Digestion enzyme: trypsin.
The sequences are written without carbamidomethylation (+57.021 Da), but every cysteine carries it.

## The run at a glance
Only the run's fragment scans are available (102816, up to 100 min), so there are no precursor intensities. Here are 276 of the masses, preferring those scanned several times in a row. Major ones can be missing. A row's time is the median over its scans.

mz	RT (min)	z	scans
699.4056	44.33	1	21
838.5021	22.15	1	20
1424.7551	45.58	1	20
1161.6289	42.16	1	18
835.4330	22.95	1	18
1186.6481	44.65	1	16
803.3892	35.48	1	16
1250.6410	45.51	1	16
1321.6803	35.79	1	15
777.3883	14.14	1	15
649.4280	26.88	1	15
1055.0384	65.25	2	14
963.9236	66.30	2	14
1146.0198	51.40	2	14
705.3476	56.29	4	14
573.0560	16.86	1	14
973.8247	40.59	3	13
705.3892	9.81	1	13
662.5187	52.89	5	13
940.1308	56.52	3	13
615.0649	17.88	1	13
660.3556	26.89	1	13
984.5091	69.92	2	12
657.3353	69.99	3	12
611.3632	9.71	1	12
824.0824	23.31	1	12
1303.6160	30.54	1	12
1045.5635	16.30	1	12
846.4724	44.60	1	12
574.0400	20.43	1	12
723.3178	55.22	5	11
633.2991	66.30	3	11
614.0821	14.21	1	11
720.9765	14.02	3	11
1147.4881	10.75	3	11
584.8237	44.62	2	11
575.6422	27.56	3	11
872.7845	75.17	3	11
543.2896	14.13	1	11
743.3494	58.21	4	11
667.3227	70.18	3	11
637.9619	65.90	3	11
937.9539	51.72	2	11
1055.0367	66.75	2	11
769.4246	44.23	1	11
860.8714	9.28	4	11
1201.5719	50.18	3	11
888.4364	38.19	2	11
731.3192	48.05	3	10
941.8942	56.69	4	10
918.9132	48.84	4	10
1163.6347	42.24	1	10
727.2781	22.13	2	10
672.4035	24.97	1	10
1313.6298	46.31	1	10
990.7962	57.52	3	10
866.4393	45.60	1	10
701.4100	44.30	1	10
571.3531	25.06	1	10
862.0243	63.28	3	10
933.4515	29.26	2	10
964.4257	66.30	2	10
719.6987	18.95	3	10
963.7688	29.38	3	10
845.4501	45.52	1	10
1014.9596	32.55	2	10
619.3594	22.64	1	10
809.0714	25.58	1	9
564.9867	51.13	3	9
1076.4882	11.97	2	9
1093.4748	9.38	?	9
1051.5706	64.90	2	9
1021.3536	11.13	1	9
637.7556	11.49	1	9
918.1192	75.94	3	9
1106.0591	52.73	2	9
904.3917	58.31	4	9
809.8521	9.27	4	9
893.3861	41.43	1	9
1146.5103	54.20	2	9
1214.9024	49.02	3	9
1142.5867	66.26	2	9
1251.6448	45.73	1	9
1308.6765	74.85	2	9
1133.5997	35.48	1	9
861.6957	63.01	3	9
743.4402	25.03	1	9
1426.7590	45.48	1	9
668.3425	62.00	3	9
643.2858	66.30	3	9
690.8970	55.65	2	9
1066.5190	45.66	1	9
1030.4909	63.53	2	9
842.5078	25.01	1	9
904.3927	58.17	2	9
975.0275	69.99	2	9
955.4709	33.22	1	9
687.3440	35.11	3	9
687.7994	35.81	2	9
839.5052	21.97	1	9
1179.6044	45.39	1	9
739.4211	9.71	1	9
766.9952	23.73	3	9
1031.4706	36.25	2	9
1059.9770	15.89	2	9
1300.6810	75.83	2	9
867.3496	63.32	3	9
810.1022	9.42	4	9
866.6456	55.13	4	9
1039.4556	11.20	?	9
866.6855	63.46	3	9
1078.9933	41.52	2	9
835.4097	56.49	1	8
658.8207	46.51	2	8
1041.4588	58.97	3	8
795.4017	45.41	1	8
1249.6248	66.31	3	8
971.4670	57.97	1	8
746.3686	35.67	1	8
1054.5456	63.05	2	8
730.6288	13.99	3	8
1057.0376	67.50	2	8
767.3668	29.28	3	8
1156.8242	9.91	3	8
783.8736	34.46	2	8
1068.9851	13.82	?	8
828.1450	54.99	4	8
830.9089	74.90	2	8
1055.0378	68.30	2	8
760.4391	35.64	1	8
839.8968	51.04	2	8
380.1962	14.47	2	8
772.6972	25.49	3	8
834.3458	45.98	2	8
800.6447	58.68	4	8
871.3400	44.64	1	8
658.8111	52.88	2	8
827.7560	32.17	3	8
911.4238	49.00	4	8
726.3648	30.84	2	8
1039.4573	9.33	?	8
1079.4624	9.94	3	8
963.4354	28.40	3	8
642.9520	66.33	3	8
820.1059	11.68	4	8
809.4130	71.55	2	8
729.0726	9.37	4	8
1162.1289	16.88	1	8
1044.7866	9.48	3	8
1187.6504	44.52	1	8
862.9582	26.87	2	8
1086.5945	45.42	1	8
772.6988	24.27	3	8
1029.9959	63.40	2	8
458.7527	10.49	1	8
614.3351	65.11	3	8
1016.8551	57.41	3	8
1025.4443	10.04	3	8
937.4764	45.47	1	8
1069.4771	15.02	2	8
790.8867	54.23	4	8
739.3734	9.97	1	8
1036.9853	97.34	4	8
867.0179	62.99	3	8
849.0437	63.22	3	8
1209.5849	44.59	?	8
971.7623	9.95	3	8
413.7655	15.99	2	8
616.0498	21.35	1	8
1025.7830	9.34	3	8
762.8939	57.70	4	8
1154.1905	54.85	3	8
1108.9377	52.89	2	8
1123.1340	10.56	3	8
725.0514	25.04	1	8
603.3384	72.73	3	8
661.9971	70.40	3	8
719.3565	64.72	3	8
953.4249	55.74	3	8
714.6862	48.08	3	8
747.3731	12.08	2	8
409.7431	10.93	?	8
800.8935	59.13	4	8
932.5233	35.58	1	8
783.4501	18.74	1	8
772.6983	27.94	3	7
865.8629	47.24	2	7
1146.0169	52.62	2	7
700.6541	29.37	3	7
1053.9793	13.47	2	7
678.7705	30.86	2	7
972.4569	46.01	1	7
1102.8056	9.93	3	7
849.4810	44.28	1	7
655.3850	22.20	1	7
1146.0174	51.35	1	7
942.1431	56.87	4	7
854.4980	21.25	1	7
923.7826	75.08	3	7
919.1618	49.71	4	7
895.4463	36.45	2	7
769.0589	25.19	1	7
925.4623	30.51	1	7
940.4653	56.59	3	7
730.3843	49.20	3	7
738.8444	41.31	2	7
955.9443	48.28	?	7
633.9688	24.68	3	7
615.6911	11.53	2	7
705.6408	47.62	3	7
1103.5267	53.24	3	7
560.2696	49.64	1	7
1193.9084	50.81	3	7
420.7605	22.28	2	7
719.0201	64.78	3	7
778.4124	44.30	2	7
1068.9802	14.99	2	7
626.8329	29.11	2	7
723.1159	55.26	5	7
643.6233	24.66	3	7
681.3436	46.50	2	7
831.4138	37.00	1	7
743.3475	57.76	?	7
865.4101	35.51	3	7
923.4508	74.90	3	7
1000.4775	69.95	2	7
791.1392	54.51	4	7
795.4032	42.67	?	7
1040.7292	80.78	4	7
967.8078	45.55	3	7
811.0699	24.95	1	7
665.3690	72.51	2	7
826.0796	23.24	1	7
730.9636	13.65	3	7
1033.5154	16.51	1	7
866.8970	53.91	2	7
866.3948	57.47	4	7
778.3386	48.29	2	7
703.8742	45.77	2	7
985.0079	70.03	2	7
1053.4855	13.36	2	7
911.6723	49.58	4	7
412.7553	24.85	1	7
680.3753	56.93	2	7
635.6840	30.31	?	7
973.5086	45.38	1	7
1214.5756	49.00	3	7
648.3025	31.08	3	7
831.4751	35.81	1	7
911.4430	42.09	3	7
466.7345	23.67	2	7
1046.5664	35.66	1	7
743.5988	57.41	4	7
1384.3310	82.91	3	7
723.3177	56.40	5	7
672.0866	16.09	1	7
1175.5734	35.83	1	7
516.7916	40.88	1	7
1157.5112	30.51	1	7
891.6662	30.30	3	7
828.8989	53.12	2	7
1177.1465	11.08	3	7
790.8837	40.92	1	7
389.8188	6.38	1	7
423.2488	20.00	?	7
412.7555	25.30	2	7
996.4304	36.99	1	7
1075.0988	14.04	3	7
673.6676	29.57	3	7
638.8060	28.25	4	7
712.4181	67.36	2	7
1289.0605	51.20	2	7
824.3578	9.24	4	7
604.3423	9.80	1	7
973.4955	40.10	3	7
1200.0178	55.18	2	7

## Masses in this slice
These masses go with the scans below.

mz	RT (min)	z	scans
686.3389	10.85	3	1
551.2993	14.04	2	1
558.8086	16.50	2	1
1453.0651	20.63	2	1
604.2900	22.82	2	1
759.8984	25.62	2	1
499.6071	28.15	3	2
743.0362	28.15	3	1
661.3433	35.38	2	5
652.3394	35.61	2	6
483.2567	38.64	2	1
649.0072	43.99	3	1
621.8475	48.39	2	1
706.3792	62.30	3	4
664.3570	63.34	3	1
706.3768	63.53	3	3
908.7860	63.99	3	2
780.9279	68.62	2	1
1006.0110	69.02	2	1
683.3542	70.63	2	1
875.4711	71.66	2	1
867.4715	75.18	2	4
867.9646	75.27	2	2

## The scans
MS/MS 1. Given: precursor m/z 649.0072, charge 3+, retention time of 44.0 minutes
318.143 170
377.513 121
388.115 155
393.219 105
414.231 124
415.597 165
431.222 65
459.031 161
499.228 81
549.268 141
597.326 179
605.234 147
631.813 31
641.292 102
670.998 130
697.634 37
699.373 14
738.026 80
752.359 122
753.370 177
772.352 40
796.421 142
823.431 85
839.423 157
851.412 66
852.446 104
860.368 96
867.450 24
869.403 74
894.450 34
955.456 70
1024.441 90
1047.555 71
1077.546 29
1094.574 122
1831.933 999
Fragment assignments:
mz,ion
796.421,y6
1094.574,y9 +QGL
597.326,y10++ +V
839.423,y14++
1831.933,y16 +PG
431.222,b4
752.359,b7 +TGY
851.412,b8 +V
1077.546,y9-NH3
823.431,a8
318.143,internal-PGY
ID: IPGYTGYVQGLQETYKK [fairly high, 90%]

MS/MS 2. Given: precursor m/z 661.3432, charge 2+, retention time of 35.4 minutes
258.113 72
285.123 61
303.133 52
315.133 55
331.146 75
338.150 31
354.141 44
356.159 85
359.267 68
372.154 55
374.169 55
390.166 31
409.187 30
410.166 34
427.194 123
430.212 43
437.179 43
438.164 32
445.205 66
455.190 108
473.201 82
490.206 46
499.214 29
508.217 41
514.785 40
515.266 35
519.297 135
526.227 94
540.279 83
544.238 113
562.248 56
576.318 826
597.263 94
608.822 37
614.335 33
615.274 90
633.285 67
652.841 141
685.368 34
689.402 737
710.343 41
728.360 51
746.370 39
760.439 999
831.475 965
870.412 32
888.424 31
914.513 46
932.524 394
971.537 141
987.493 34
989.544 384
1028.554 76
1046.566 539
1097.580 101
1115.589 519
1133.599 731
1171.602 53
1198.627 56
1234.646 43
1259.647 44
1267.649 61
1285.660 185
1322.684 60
Fragment assignments:
mz,ion
359.267,y3 +LVK
519.297,y4 +C
576.318,y5 +G
689.402,y6 +L
760.439,y7 +A
831.475,y8 +A
932.524,y9 +T
989.544,y10 +G
1046.566,y11 +G
1133.599,y12 +S
1234.646,y13 +T
390.166,b5
562.248,b7 +TA
633.285,b8 +A
746.370,b9 +L
914.513,y9-H2O
971.537,y10-H2O
1028.554,y11-H2O
514.785,y11-H2O++
1115.589,y12-H2O
608.822,y13-H2O++
315.133,b4-H2O
372.154,b5-H2O
473.201,b6-H2O
544.238,b7-H2O
615.274,b8-H2O
728.360,b9-H2O
331.146,internal-LGC
430.212,internal-GCLV
ID: STSGGTAALGCLVK [high, 99%]

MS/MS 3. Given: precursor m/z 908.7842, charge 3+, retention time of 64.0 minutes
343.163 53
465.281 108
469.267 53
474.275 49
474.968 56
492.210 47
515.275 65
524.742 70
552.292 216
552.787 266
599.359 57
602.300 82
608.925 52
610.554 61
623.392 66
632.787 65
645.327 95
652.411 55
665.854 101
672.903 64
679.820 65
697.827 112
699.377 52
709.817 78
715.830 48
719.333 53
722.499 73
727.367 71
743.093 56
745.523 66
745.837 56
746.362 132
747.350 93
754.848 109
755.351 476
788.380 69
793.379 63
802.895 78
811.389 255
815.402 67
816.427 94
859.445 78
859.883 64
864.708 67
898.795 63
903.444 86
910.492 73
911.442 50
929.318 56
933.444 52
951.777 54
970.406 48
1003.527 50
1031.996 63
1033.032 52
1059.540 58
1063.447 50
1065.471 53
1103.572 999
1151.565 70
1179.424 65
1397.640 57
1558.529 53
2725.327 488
Fragment assignments:
mz,ion
645.327,y7
746.362,y8 +T
859.445,y9 +I
1103.572,y11 +PF
552.292,y11++
665.854,y13++ +NL
602.300,b5
1065.471,b10
697.827,b13++ +TDI
754.848,b14++ +N
811.389,b15++ +L
933.444,b17++ +PF
524.742,b10-NH3++
745.837,b14-H2O++
1031.996,b19-NH3++
343.163,internal-DIN
ID: AKCELSSTTSTDINLPFITADASGPK [fairly high, 90%]

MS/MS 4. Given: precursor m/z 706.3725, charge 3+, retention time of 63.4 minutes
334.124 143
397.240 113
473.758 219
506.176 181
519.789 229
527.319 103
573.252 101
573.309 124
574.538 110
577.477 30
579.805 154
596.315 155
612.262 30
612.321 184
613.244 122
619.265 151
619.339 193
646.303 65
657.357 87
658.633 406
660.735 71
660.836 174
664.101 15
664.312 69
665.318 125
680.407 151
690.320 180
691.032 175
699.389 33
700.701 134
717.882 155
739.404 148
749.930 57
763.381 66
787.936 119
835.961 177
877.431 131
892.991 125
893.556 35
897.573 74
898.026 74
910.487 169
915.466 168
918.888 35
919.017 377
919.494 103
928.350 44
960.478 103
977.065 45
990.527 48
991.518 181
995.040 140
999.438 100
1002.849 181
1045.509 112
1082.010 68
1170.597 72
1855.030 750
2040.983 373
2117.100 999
Fragment assignments:
mz,ion
664.312,y6
763.381,y7 +V
877.431,y8 +N
990.527,y9 +I
579.805,y11++ +PA
749.930,y14++ +LKV
1855.030,y18
334.124,b3 +MMA
506.176,b5 +N[+0.9840]G
619.265,b6 +I
646.303,y6-H2O
919.017,y18-H2O++
919.494,y18-NH3++
612.321,b12-NH3++
700.701,prec-NH3+++
2117.100,prec
ID: MMAN[+0.9840]GILKVPAINVN[+0.9840]DSVTK [fairly high, 85%]; alternatively something else [very low, 15%]

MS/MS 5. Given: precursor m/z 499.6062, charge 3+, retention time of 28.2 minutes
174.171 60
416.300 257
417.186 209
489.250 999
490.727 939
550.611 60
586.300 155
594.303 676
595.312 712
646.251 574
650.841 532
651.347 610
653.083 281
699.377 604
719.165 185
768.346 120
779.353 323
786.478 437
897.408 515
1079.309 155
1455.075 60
Fragment assignments:
mz,ion
416.300,y3 +LKR
786.478,y7
594.303,y11++
650.841,y12++ +I
699.377,y13++ +P
768.346,b8
897.408,b9 +E
651.347,y12++ M+1
ID: VPINDGN[+0.9840]GEAILKR [fairly high, 85%]; alternatively VPIN[+0.9840]DGNGEAILKR [very low, 15%]

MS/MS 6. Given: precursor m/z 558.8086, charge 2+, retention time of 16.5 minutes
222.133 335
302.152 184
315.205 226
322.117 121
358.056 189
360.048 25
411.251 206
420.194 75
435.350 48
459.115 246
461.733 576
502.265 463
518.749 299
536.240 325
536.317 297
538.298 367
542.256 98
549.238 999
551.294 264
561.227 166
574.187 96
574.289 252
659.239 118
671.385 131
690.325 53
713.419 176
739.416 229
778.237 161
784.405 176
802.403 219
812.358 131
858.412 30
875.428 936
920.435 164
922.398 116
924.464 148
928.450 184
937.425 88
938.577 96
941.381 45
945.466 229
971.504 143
Fragment assignments:
mz,ion
315.205,y3 +PAK
574.289,y6 +SGD
875.428,y9 +GML
502.265,y10++ +K
802.403,b8
858.412,y9-NH3
784.405,b8-H2O
302.152,internal-GML
ID: IKGMLSGDPAK [fairly high, 90%]

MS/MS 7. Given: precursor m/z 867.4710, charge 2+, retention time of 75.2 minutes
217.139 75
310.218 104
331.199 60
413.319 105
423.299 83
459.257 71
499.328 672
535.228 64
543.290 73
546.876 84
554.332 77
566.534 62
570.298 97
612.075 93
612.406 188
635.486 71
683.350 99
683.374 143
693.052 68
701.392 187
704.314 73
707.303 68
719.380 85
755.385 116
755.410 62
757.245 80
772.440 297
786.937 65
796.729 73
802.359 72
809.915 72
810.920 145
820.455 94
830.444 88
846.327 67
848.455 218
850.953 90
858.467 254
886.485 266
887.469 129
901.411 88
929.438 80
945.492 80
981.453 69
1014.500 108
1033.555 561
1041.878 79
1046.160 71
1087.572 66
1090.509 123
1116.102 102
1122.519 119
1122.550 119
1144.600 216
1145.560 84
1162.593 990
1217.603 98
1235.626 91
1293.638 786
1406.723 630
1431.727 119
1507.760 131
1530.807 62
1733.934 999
Fragment assignments:
mz,ion
499.328,y5
612.406,y6 +L
772.440,y7 +C
886.485,y8 +N
1033.555,y9 +F
1162.593,y10 +E
1293.638,y11 +M
1406.723,y12 +L
1507.760,y13 +T
810.920,y14++ +L
701.392,b6
848.455,b7 +F
1122.519,b9 +NC
1235.626,b10 +L
1431.727,b12 +PV
1530.807,b13 +V
755.410,y7-NH3
1144.600,y10-H2O
1145.560,y10-NH3
310.218,b3-H2O
423.299,b4-H2O
554.332,b5-H2O
683.374,b6-H2O
830.444,b7-H2O
945.492,b8-NH3
1217.603,b10-H2O
858.467,prec-H2O++
1733.934,prec
ID: LLTLMEFNCLPVVGK [high, 99%]

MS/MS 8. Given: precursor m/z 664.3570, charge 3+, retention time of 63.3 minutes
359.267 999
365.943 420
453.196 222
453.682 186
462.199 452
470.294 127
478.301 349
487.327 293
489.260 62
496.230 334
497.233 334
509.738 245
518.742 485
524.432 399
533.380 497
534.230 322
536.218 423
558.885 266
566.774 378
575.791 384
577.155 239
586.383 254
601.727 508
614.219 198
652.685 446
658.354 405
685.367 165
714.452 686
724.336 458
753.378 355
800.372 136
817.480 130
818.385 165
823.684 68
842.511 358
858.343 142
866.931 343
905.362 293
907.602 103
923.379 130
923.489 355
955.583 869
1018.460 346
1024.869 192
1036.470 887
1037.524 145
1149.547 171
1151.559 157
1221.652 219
Fragment assignments:
mz,ion
359.267,y3 +VLK
487.327,y4 +Q
586.383,y5 +V
714.452,y6 +Q
842.511,y7 +Q
955.583,y8 +L
478.301,y8++
534.230,b4
923.379,b8
462.199,b8++
1036.470,b9 +L
518.742,b9++
1149.547,b10 +L
470.294,y4-NH3
905.362,b8-H2O
453.196,b8-H2O++
453.682,b8-NH3++
1018.460,b9-H2O
509.738,b9-H2O++
566.774,b10-NH3++
658.354,prec-H2O+++
ID: DRFDSTNSLLQQVQVLK [high, 99%]

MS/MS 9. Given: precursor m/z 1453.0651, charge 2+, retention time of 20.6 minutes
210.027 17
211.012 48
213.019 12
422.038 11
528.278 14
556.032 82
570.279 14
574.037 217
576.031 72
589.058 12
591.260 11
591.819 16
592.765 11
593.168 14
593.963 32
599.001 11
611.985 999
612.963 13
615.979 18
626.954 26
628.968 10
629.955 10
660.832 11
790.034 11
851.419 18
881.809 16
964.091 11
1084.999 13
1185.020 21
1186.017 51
Fragment assignments: no assignments
ID: no peptide assigned

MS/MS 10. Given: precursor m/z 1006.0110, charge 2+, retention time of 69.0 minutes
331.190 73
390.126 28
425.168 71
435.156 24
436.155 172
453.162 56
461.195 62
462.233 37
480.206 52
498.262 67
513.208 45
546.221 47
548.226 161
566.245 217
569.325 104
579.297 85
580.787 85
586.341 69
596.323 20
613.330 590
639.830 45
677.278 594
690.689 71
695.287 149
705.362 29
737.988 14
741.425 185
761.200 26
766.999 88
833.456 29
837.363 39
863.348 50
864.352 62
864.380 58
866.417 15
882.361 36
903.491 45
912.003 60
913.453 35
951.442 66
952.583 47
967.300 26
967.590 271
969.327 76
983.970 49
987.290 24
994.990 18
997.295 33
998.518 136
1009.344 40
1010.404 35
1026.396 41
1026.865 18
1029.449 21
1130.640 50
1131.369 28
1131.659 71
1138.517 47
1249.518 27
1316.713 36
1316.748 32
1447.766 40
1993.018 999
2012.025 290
Fragment assignments: no assignments
ID: unidentified

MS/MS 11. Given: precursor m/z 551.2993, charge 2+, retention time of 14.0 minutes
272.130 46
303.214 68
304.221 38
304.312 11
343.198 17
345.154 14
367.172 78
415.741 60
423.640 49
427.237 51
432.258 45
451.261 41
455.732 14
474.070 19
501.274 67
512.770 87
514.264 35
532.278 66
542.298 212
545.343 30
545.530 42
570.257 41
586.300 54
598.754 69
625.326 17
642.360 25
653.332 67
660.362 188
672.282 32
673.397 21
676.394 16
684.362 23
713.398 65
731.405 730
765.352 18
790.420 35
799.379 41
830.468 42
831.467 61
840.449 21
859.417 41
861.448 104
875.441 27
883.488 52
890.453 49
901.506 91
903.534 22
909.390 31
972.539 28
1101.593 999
Fragment assignments:
mz,ion
303.214,y2 +RK
432.258,y3 +E
545.343,y4 +L
660.362,y5 +D
731.405,y6 +A
830.468,y7 +V
415.741,y7++
901.506,y8 +A
451.261,y8++
972.539,y9 +A
799.379,b8
642.360,y5-H2O
713.398,y6-H2O
883.488,y8-H2O
542.298,prec-H2O++
1101.593,prec
514.264,internal-DLER
ID: EAAVADLERK [high, 99%]

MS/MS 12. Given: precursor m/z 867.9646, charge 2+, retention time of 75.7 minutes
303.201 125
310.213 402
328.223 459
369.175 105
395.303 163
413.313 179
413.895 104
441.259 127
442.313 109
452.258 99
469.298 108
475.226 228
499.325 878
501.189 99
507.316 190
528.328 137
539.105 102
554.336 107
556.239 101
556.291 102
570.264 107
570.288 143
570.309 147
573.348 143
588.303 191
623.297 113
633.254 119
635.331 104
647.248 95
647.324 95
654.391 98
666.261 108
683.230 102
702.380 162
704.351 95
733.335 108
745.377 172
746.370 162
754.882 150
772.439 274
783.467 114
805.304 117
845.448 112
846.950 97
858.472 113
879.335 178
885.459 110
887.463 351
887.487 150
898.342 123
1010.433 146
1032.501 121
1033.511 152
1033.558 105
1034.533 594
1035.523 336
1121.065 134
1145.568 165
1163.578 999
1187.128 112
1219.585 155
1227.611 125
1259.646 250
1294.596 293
Compared with scan 7, this peptide measures about 0.99 Da heavier. Shared peaks include scan 7's y5 and y7. Moved by the same mass: that scan's y8 to 887.463, y9 to 1034.533, y10 to 1163.578.
Fragment assignments:
mz,ion
303.201,y3 +VGK
499.325,y5 +PV
772.439,y7 +CL
887.463,y8 +N[+0.9840]
1034.533,y9 +F
1163.578,y10 +E
1294.596,y11 +M
704.351,y12++ +L
754.882,y13++ +T
328.223,b3 +LLT
1145.568,y10-H2O
746.370,y13-NH3++
310.213,b3-H2O
554.336,b5-H2O
1219.585,b10-NH3
ID: LLTLMEFN[+0.9840]CLPVVGK [high, 99%]

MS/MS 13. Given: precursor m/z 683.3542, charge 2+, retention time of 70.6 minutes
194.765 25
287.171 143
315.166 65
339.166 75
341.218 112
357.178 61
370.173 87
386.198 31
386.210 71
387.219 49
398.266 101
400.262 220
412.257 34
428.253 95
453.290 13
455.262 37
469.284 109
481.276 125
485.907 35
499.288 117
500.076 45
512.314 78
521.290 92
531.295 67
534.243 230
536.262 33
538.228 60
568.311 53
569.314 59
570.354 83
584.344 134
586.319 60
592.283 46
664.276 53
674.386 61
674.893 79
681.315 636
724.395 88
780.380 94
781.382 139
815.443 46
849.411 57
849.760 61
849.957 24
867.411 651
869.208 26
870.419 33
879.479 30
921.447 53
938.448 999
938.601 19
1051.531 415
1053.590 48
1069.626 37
Fragment assignments:
mz,ion
534.243,y6
681.315,y7 +F
780.380,y8 +V
867.411,y9 +S
938.448,y10 +A
1051.531,y11 +L
315.166,b4
428.253,b5 +L
499.288,b6 +A
586.319,b7 +S
849.411,y9-H2O
481.276,b6-H2O
568.311,b7-H2O
287.171,a4
341.218,internal-GGLL
ID: SGGLLASVFGMGGGR [fairly high, 90%]

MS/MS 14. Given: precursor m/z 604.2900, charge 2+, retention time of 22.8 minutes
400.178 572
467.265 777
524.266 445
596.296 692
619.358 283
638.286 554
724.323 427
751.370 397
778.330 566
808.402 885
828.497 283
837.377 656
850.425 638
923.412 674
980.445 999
Fragment assignments:
mz,ion
638.286,y5
751.370,y6 +I
808.402,y7 +G
923.412,y8 +D
980.445,y9 +G
400.178,b4
ID: NLGDGIDYGQR [high, 99%]

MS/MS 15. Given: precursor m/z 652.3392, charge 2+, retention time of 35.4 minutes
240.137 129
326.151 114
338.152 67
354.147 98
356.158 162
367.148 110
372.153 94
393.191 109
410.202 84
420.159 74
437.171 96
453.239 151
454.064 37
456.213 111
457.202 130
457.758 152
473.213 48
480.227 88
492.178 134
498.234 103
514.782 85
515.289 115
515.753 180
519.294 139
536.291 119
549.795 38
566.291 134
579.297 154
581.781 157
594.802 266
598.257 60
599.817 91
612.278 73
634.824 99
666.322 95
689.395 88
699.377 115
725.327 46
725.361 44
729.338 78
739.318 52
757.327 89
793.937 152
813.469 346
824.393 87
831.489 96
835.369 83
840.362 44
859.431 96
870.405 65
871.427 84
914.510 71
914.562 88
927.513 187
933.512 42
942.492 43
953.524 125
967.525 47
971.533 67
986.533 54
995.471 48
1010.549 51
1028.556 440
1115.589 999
Relative to scan 2, this peptide measures about 18.01 Da lighter. The peaks in common include that scan's y4 and y6. Shifted by that mass: that scan's y9 to 914.510, y10 to 971.533, y11 to 1028.556, y12 to 1115.589.
Fragment assignments:
mz,ion
519.294,y4
689.395,y6 +LG
914.510,y9 +T[-18.0106]AA
457.758,y9++
971.533,y10 +G
1028.556,y11 +G
514.782,y11++
1115.589,y12 +S
953.524,y10-H2O
1010.549,y11-H2O
599.817,y13-H2O++
372.153,b5-H2O
ID: STSGGT[-18.0106]AALGCLVK [medium, 70%]; alternatively something else [very low, 30%]

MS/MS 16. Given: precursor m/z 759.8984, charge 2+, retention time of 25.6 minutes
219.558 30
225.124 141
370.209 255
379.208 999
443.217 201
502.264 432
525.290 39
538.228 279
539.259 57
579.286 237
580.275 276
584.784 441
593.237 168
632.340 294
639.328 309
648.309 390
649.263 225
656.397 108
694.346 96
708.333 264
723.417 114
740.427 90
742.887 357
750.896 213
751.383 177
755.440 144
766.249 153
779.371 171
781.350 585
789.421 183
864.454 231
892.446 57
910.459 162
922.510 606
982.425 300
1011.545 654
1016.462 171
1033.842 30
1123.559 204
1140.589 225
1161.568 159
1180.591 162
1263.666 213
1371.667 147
Fragment assignments:
mz,ion
370.209,y3 +LTH
740.427,y6 +LEK
1011.545,y9 +AEA
1140.589,y10 +E
639.328,y11++ +H
379.208,b3 +LQH
579.286,b5 +EA
708.333,b6 +E
779.371,b7 +A
892.446,b8 +L
922.510,y8-H2O
1123.559,y10-NH3
694.346,y12-H2O++
225.124,b2-NH3
864.454,a8
750.896,prec-H2O++
751.383,prec-NH3++
ID: LQHEAEALEKLTH [high, 99%]

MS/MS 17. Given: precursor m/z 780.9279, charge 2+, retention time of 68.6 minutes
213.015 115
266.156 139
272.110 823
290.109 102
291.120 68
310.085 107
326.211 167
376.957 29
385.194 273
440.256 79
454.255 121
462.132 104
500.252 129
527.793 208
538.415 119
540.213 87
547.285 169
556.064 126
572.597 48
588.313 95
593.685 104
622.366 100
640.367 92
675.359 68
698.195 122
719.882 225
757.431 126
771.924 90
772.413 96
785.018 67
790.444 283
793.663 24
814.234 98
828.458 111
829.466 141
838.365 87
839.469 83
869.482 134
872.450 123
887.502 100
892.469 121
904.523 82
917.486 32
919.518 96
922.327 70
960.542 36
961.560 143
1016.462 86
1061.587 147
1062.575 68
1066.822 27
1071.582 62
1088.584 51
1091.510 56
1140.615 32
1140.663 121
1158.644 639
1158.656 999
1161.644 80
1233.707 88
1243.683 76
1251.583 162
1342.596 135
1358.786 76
Fragment assignments:
mz,ion
790.444,y8
960.542,y10 +GL
1061.587,y11 +T
1158.656,y12 +P
1358.786,y14 +SL
500.252,b5
1088.584,b11
1140.663,y12-H2O
272.110,b3-H2O
385.194,b4-H2O
771.924,prec-H2O++
772.413,prec-NH3++
ID: AMSLPTGLAFVAASPK [fairly high, 90%]

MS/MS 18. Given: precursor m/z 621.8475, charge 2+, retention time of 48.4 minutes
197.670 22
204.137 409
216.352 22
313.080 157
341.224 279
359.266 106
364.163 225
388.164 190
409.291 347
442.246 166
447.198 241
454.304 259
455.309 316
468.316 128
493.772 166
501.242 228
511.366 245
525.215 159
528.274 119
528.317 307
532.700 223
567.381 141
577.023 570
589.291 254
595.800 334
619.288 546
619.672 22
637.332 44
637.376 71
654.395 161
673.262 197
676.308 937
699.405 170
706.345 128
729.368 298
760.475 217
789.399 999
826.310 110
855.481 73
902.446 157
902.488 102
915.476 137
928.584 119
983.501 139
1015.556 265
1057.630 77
Fragment assignments:
mz,ion
204.137,y2 +GK
364.163,y3 +C
619.288,y6 +PTG
676.308,y7 +G
789.399,y8 +I
902.488,y9 +L
1015.556,y10 +L
341.224,b3 +NIL
454.304,b4 +L
567.381,b5 +I
ID: NILLIGPTGCGK [high, 99%]

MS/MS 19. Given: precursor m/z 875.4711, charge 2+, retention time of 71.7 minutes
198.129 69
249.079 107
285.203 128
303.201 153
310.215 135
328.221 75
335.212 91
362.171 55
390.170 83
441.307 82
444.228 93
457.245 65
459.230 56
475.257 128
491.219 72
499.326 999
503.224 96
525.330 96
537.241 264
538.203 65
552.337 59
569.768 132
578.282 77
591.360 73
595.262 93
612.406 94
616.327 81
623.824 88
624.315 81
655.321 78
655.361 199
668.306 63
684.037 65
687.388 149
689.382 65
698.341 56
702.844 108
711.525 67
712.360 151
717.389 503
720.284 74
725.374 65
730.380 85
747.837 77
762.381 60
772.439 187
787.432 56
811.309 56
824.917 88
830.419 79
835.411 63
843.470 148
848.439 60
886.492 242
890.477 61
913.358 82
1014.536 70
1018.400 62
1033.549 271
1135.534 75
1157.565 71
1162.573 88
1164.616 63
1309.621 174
Against scan 7, this peptide measures about 16.00 Da heavier. Shared peaks include that scan's y5, y6, y7, y8, y9 and y10. Moved by the same mass: that scan's b6 to 717.389, y11 to 1309.621.
Fragment assignments:
mz,ion
303.201,y3 +VGK
499.326,y5 +PV
612.406,y6 +L
772.439,y7 +C
886.492,y8 +N
1033.549,y9 +F
1162.573,y10 +E
1309.621,y11 +M[+15.9949]
655.321,y11++
762.381,y13++ +TL
328.221,b3 +LLT
441.307,b4 +L
717.389,b6 +M[+15.9949]E
702.844,y12-H2O++
730.380,y13-CH4SO++
310.215,b3-H2O
843.470,prec-CH4SO++
362.171,internal-TLM[+15.9949]
390.170,internal-LM[+15.9949]E
475.257,internal-LTLM[+15.9949]
491.219,internal-TLM[+15.9949]E
537.241,internal-LM[+15.9949]EF
ID: LLTLM[+15.9949]EFNCLPVVGK [high, 99%]

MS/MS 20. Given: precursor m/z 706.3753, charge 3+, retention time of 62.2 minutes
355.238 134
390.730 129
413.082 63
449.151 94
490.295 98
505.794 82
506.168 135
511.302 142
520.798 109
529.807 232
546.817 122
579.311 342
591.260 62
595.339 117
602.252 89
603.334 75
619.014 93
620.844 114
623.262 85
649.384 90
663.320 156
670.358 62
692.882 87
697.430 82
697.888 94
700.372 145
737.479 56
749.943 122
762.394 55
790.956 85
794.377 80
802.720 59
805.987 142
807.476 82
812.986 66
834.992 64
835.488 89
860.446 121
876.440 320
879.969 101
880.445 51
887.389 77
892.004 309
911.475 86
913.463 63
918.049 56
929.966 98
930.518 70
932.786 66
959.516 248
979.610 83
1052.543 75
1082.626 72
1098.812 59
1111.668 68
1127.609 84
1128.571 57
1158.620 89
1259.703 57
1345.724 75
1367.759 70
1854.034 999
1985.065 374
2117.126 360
Fragment assignments:
mz,ion
663.320,y6
762.394,y7 +V
876.440,y8 +N
579.311,y11++ +PAI
692.882,y13++ +KV
805.987,y15++ +IL
892.004,y17++ +N[+0.9840]G
1854.034,y18 +A
1985.065,y19 +M
449.151,b4
506.168,b5 +G
860.446,b8 +ILK
959.516,b9 +V
1127.609,b11 +PA
620.844,b12++ +I
1367.759,y13-NH3
700.372,prec-NH3+++
ID: MMAN[+0.9840]GILKVPAINVNDSVTK with an M+1 precursor [medium, 65%]; alternatively something else [very low, 35%]

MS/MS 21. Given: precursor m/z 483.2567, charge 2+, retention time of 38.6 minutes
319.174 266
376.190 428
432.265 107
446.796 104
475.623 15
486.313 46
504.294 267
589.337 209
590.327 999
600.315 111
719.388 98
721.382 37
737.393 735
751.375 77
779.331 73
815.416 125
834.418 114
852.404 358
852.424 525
Fragment assignments:
mz,ion
319.174,y3 +SGR
432.265,y4 +I
590.327,y6 +SA
737.393,y7 +F
852.424,y8 +D
376.190,b3 +IDF
719.388,y7-H2O
834.418,y8-H2O
ID: IDFSAISGR [high, 99%]

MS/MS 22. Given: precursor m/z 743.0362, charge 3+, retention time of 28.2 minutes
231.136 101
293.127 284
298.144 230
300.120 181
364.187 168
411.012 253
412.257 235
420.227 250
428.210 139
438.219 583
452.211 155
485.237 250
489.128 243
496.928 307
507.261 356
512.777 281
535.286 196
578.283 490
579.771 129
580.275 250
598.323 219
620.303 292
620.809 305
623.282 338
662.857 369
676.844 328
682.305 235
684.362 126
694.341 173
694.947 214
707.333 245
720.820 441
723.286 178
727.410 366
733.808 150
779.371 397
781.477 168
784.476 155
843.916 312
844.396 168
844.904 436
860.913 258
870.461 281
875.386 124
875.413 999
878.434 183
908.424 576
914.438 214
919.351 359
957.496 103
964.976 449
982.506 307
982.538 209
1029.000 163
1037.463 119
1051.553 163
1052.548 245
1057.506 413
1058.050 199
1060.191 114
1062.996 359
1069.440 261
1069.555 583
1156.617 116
Fragment assignments:
mz,ion
420.227,y4
507.261,y5 +S
578.283,y6 +A
707.333,y7 +E
875.413,y9 +PA
438.219,y9++
579.771,y12++ +PDA
623.282,y13++ +S
843.916,y17++
908.424,y18++ +E
964.976,y19++ +I
1029.000,y21++ +GA
1057.506,y22++ +G
412.257,b5
598.323,b7 +EG
982.538,b10 +RDL
1069.555,b11 +S
535.286,b11++
676.844,b14++ +PDA
860.913,b18++
1051.553,b11-H2O
1052.548,b11-NH3
300.120,internal-SPD
452.211,internal-PDAPA
ID: LGGAIEGRDLSPDAPAEASTSGR [high, 99%]

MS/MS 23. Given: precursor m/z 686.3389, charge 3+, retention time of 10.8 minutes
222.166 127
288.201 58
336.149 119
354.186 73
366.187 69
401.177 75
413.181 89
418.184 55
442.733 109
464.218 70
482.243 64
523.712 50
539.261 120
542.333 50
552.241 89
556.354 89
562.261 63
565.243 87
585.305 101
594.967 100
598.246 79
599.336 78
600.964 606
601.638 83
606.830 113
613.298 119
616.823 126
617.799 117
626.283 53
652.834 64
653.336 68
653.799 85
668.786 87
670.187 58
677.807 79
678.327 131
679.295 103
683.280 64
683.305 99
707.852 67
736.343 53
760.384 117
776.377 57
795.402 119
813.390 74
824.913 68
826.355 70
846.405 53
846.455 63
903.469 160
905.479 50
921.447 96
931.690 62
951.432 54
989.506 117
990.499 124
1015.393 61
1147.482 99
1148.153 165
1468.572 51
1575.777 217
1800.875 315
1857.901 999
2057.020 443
Fragment assignments:
mz,ion
556.354,y5
989.506,y10
616.823,y13++ +GSV
1575.777,y18
1800.875,y21 +PGA
1857.901,y22 +G
482.243,b7
539.261,b8 +G
626.283,b9 +S
683.305,b10 +G
442.733,y9-H2O++
707.852,y16-NH3++
464.218,b7-H2O
736.343,b11-H2O
951.432,b14-H2O
ID: AGAGPGAGSGAAGSVSGSSDGKPVR [fairly high, 90%]

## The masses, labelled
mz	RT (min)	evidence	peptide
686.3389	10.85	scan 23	AGAGPGAGSGAAGSVSGSSDGKPVR
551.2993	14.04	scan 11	EAAVADLERK
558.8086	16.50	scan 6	IKGMLSGDPAK
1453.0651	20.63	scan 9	unknown
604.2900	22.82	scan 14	NLGDGIDYGQR
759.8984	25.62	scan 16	LQHEAEALEKLTH
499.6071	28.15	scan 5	VPINDGN[+0.9840]GEAILKR (site uncertain)
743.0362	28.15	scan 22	LGGAIEGRDLSPDAPAEASTSGR
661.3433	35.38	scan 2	STSGGTAALGCLVK
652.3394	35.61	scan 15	STSGGT[-18.0106]AALGCLVK (uncertain)
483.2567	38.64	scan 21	IDFSAISGR
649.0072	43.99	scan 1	IPGYTGYVQGLQETYKK
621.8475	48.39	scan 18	NILLIGPTGCGK
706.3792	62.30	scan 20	MMAN[+0.9840]GILKVPAINVNDSVTK with an M+1 precursor (uncertain)
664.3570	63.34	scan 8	DRFDSTNSLLQQVQVLK
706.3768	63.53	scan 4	MMAN[+0.9840]GILKVPAINVN[+0.9840]DSVTK
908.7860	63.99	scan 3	AKCELSSTTSTDINLPFITADASGPK
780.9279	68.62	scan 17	AMSLPTGLAFVAASPK
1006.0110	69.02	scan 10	unknown
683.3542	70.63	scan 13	SGGLLASVFGMGGGR
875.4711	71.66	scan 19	LLTLM[+15.9949]EFNCLPVVGK
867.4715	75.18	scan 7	LLTLMEFNCLPVVGK
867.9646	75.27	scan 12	LLTLMEFN[+0.9840]CLPVVGK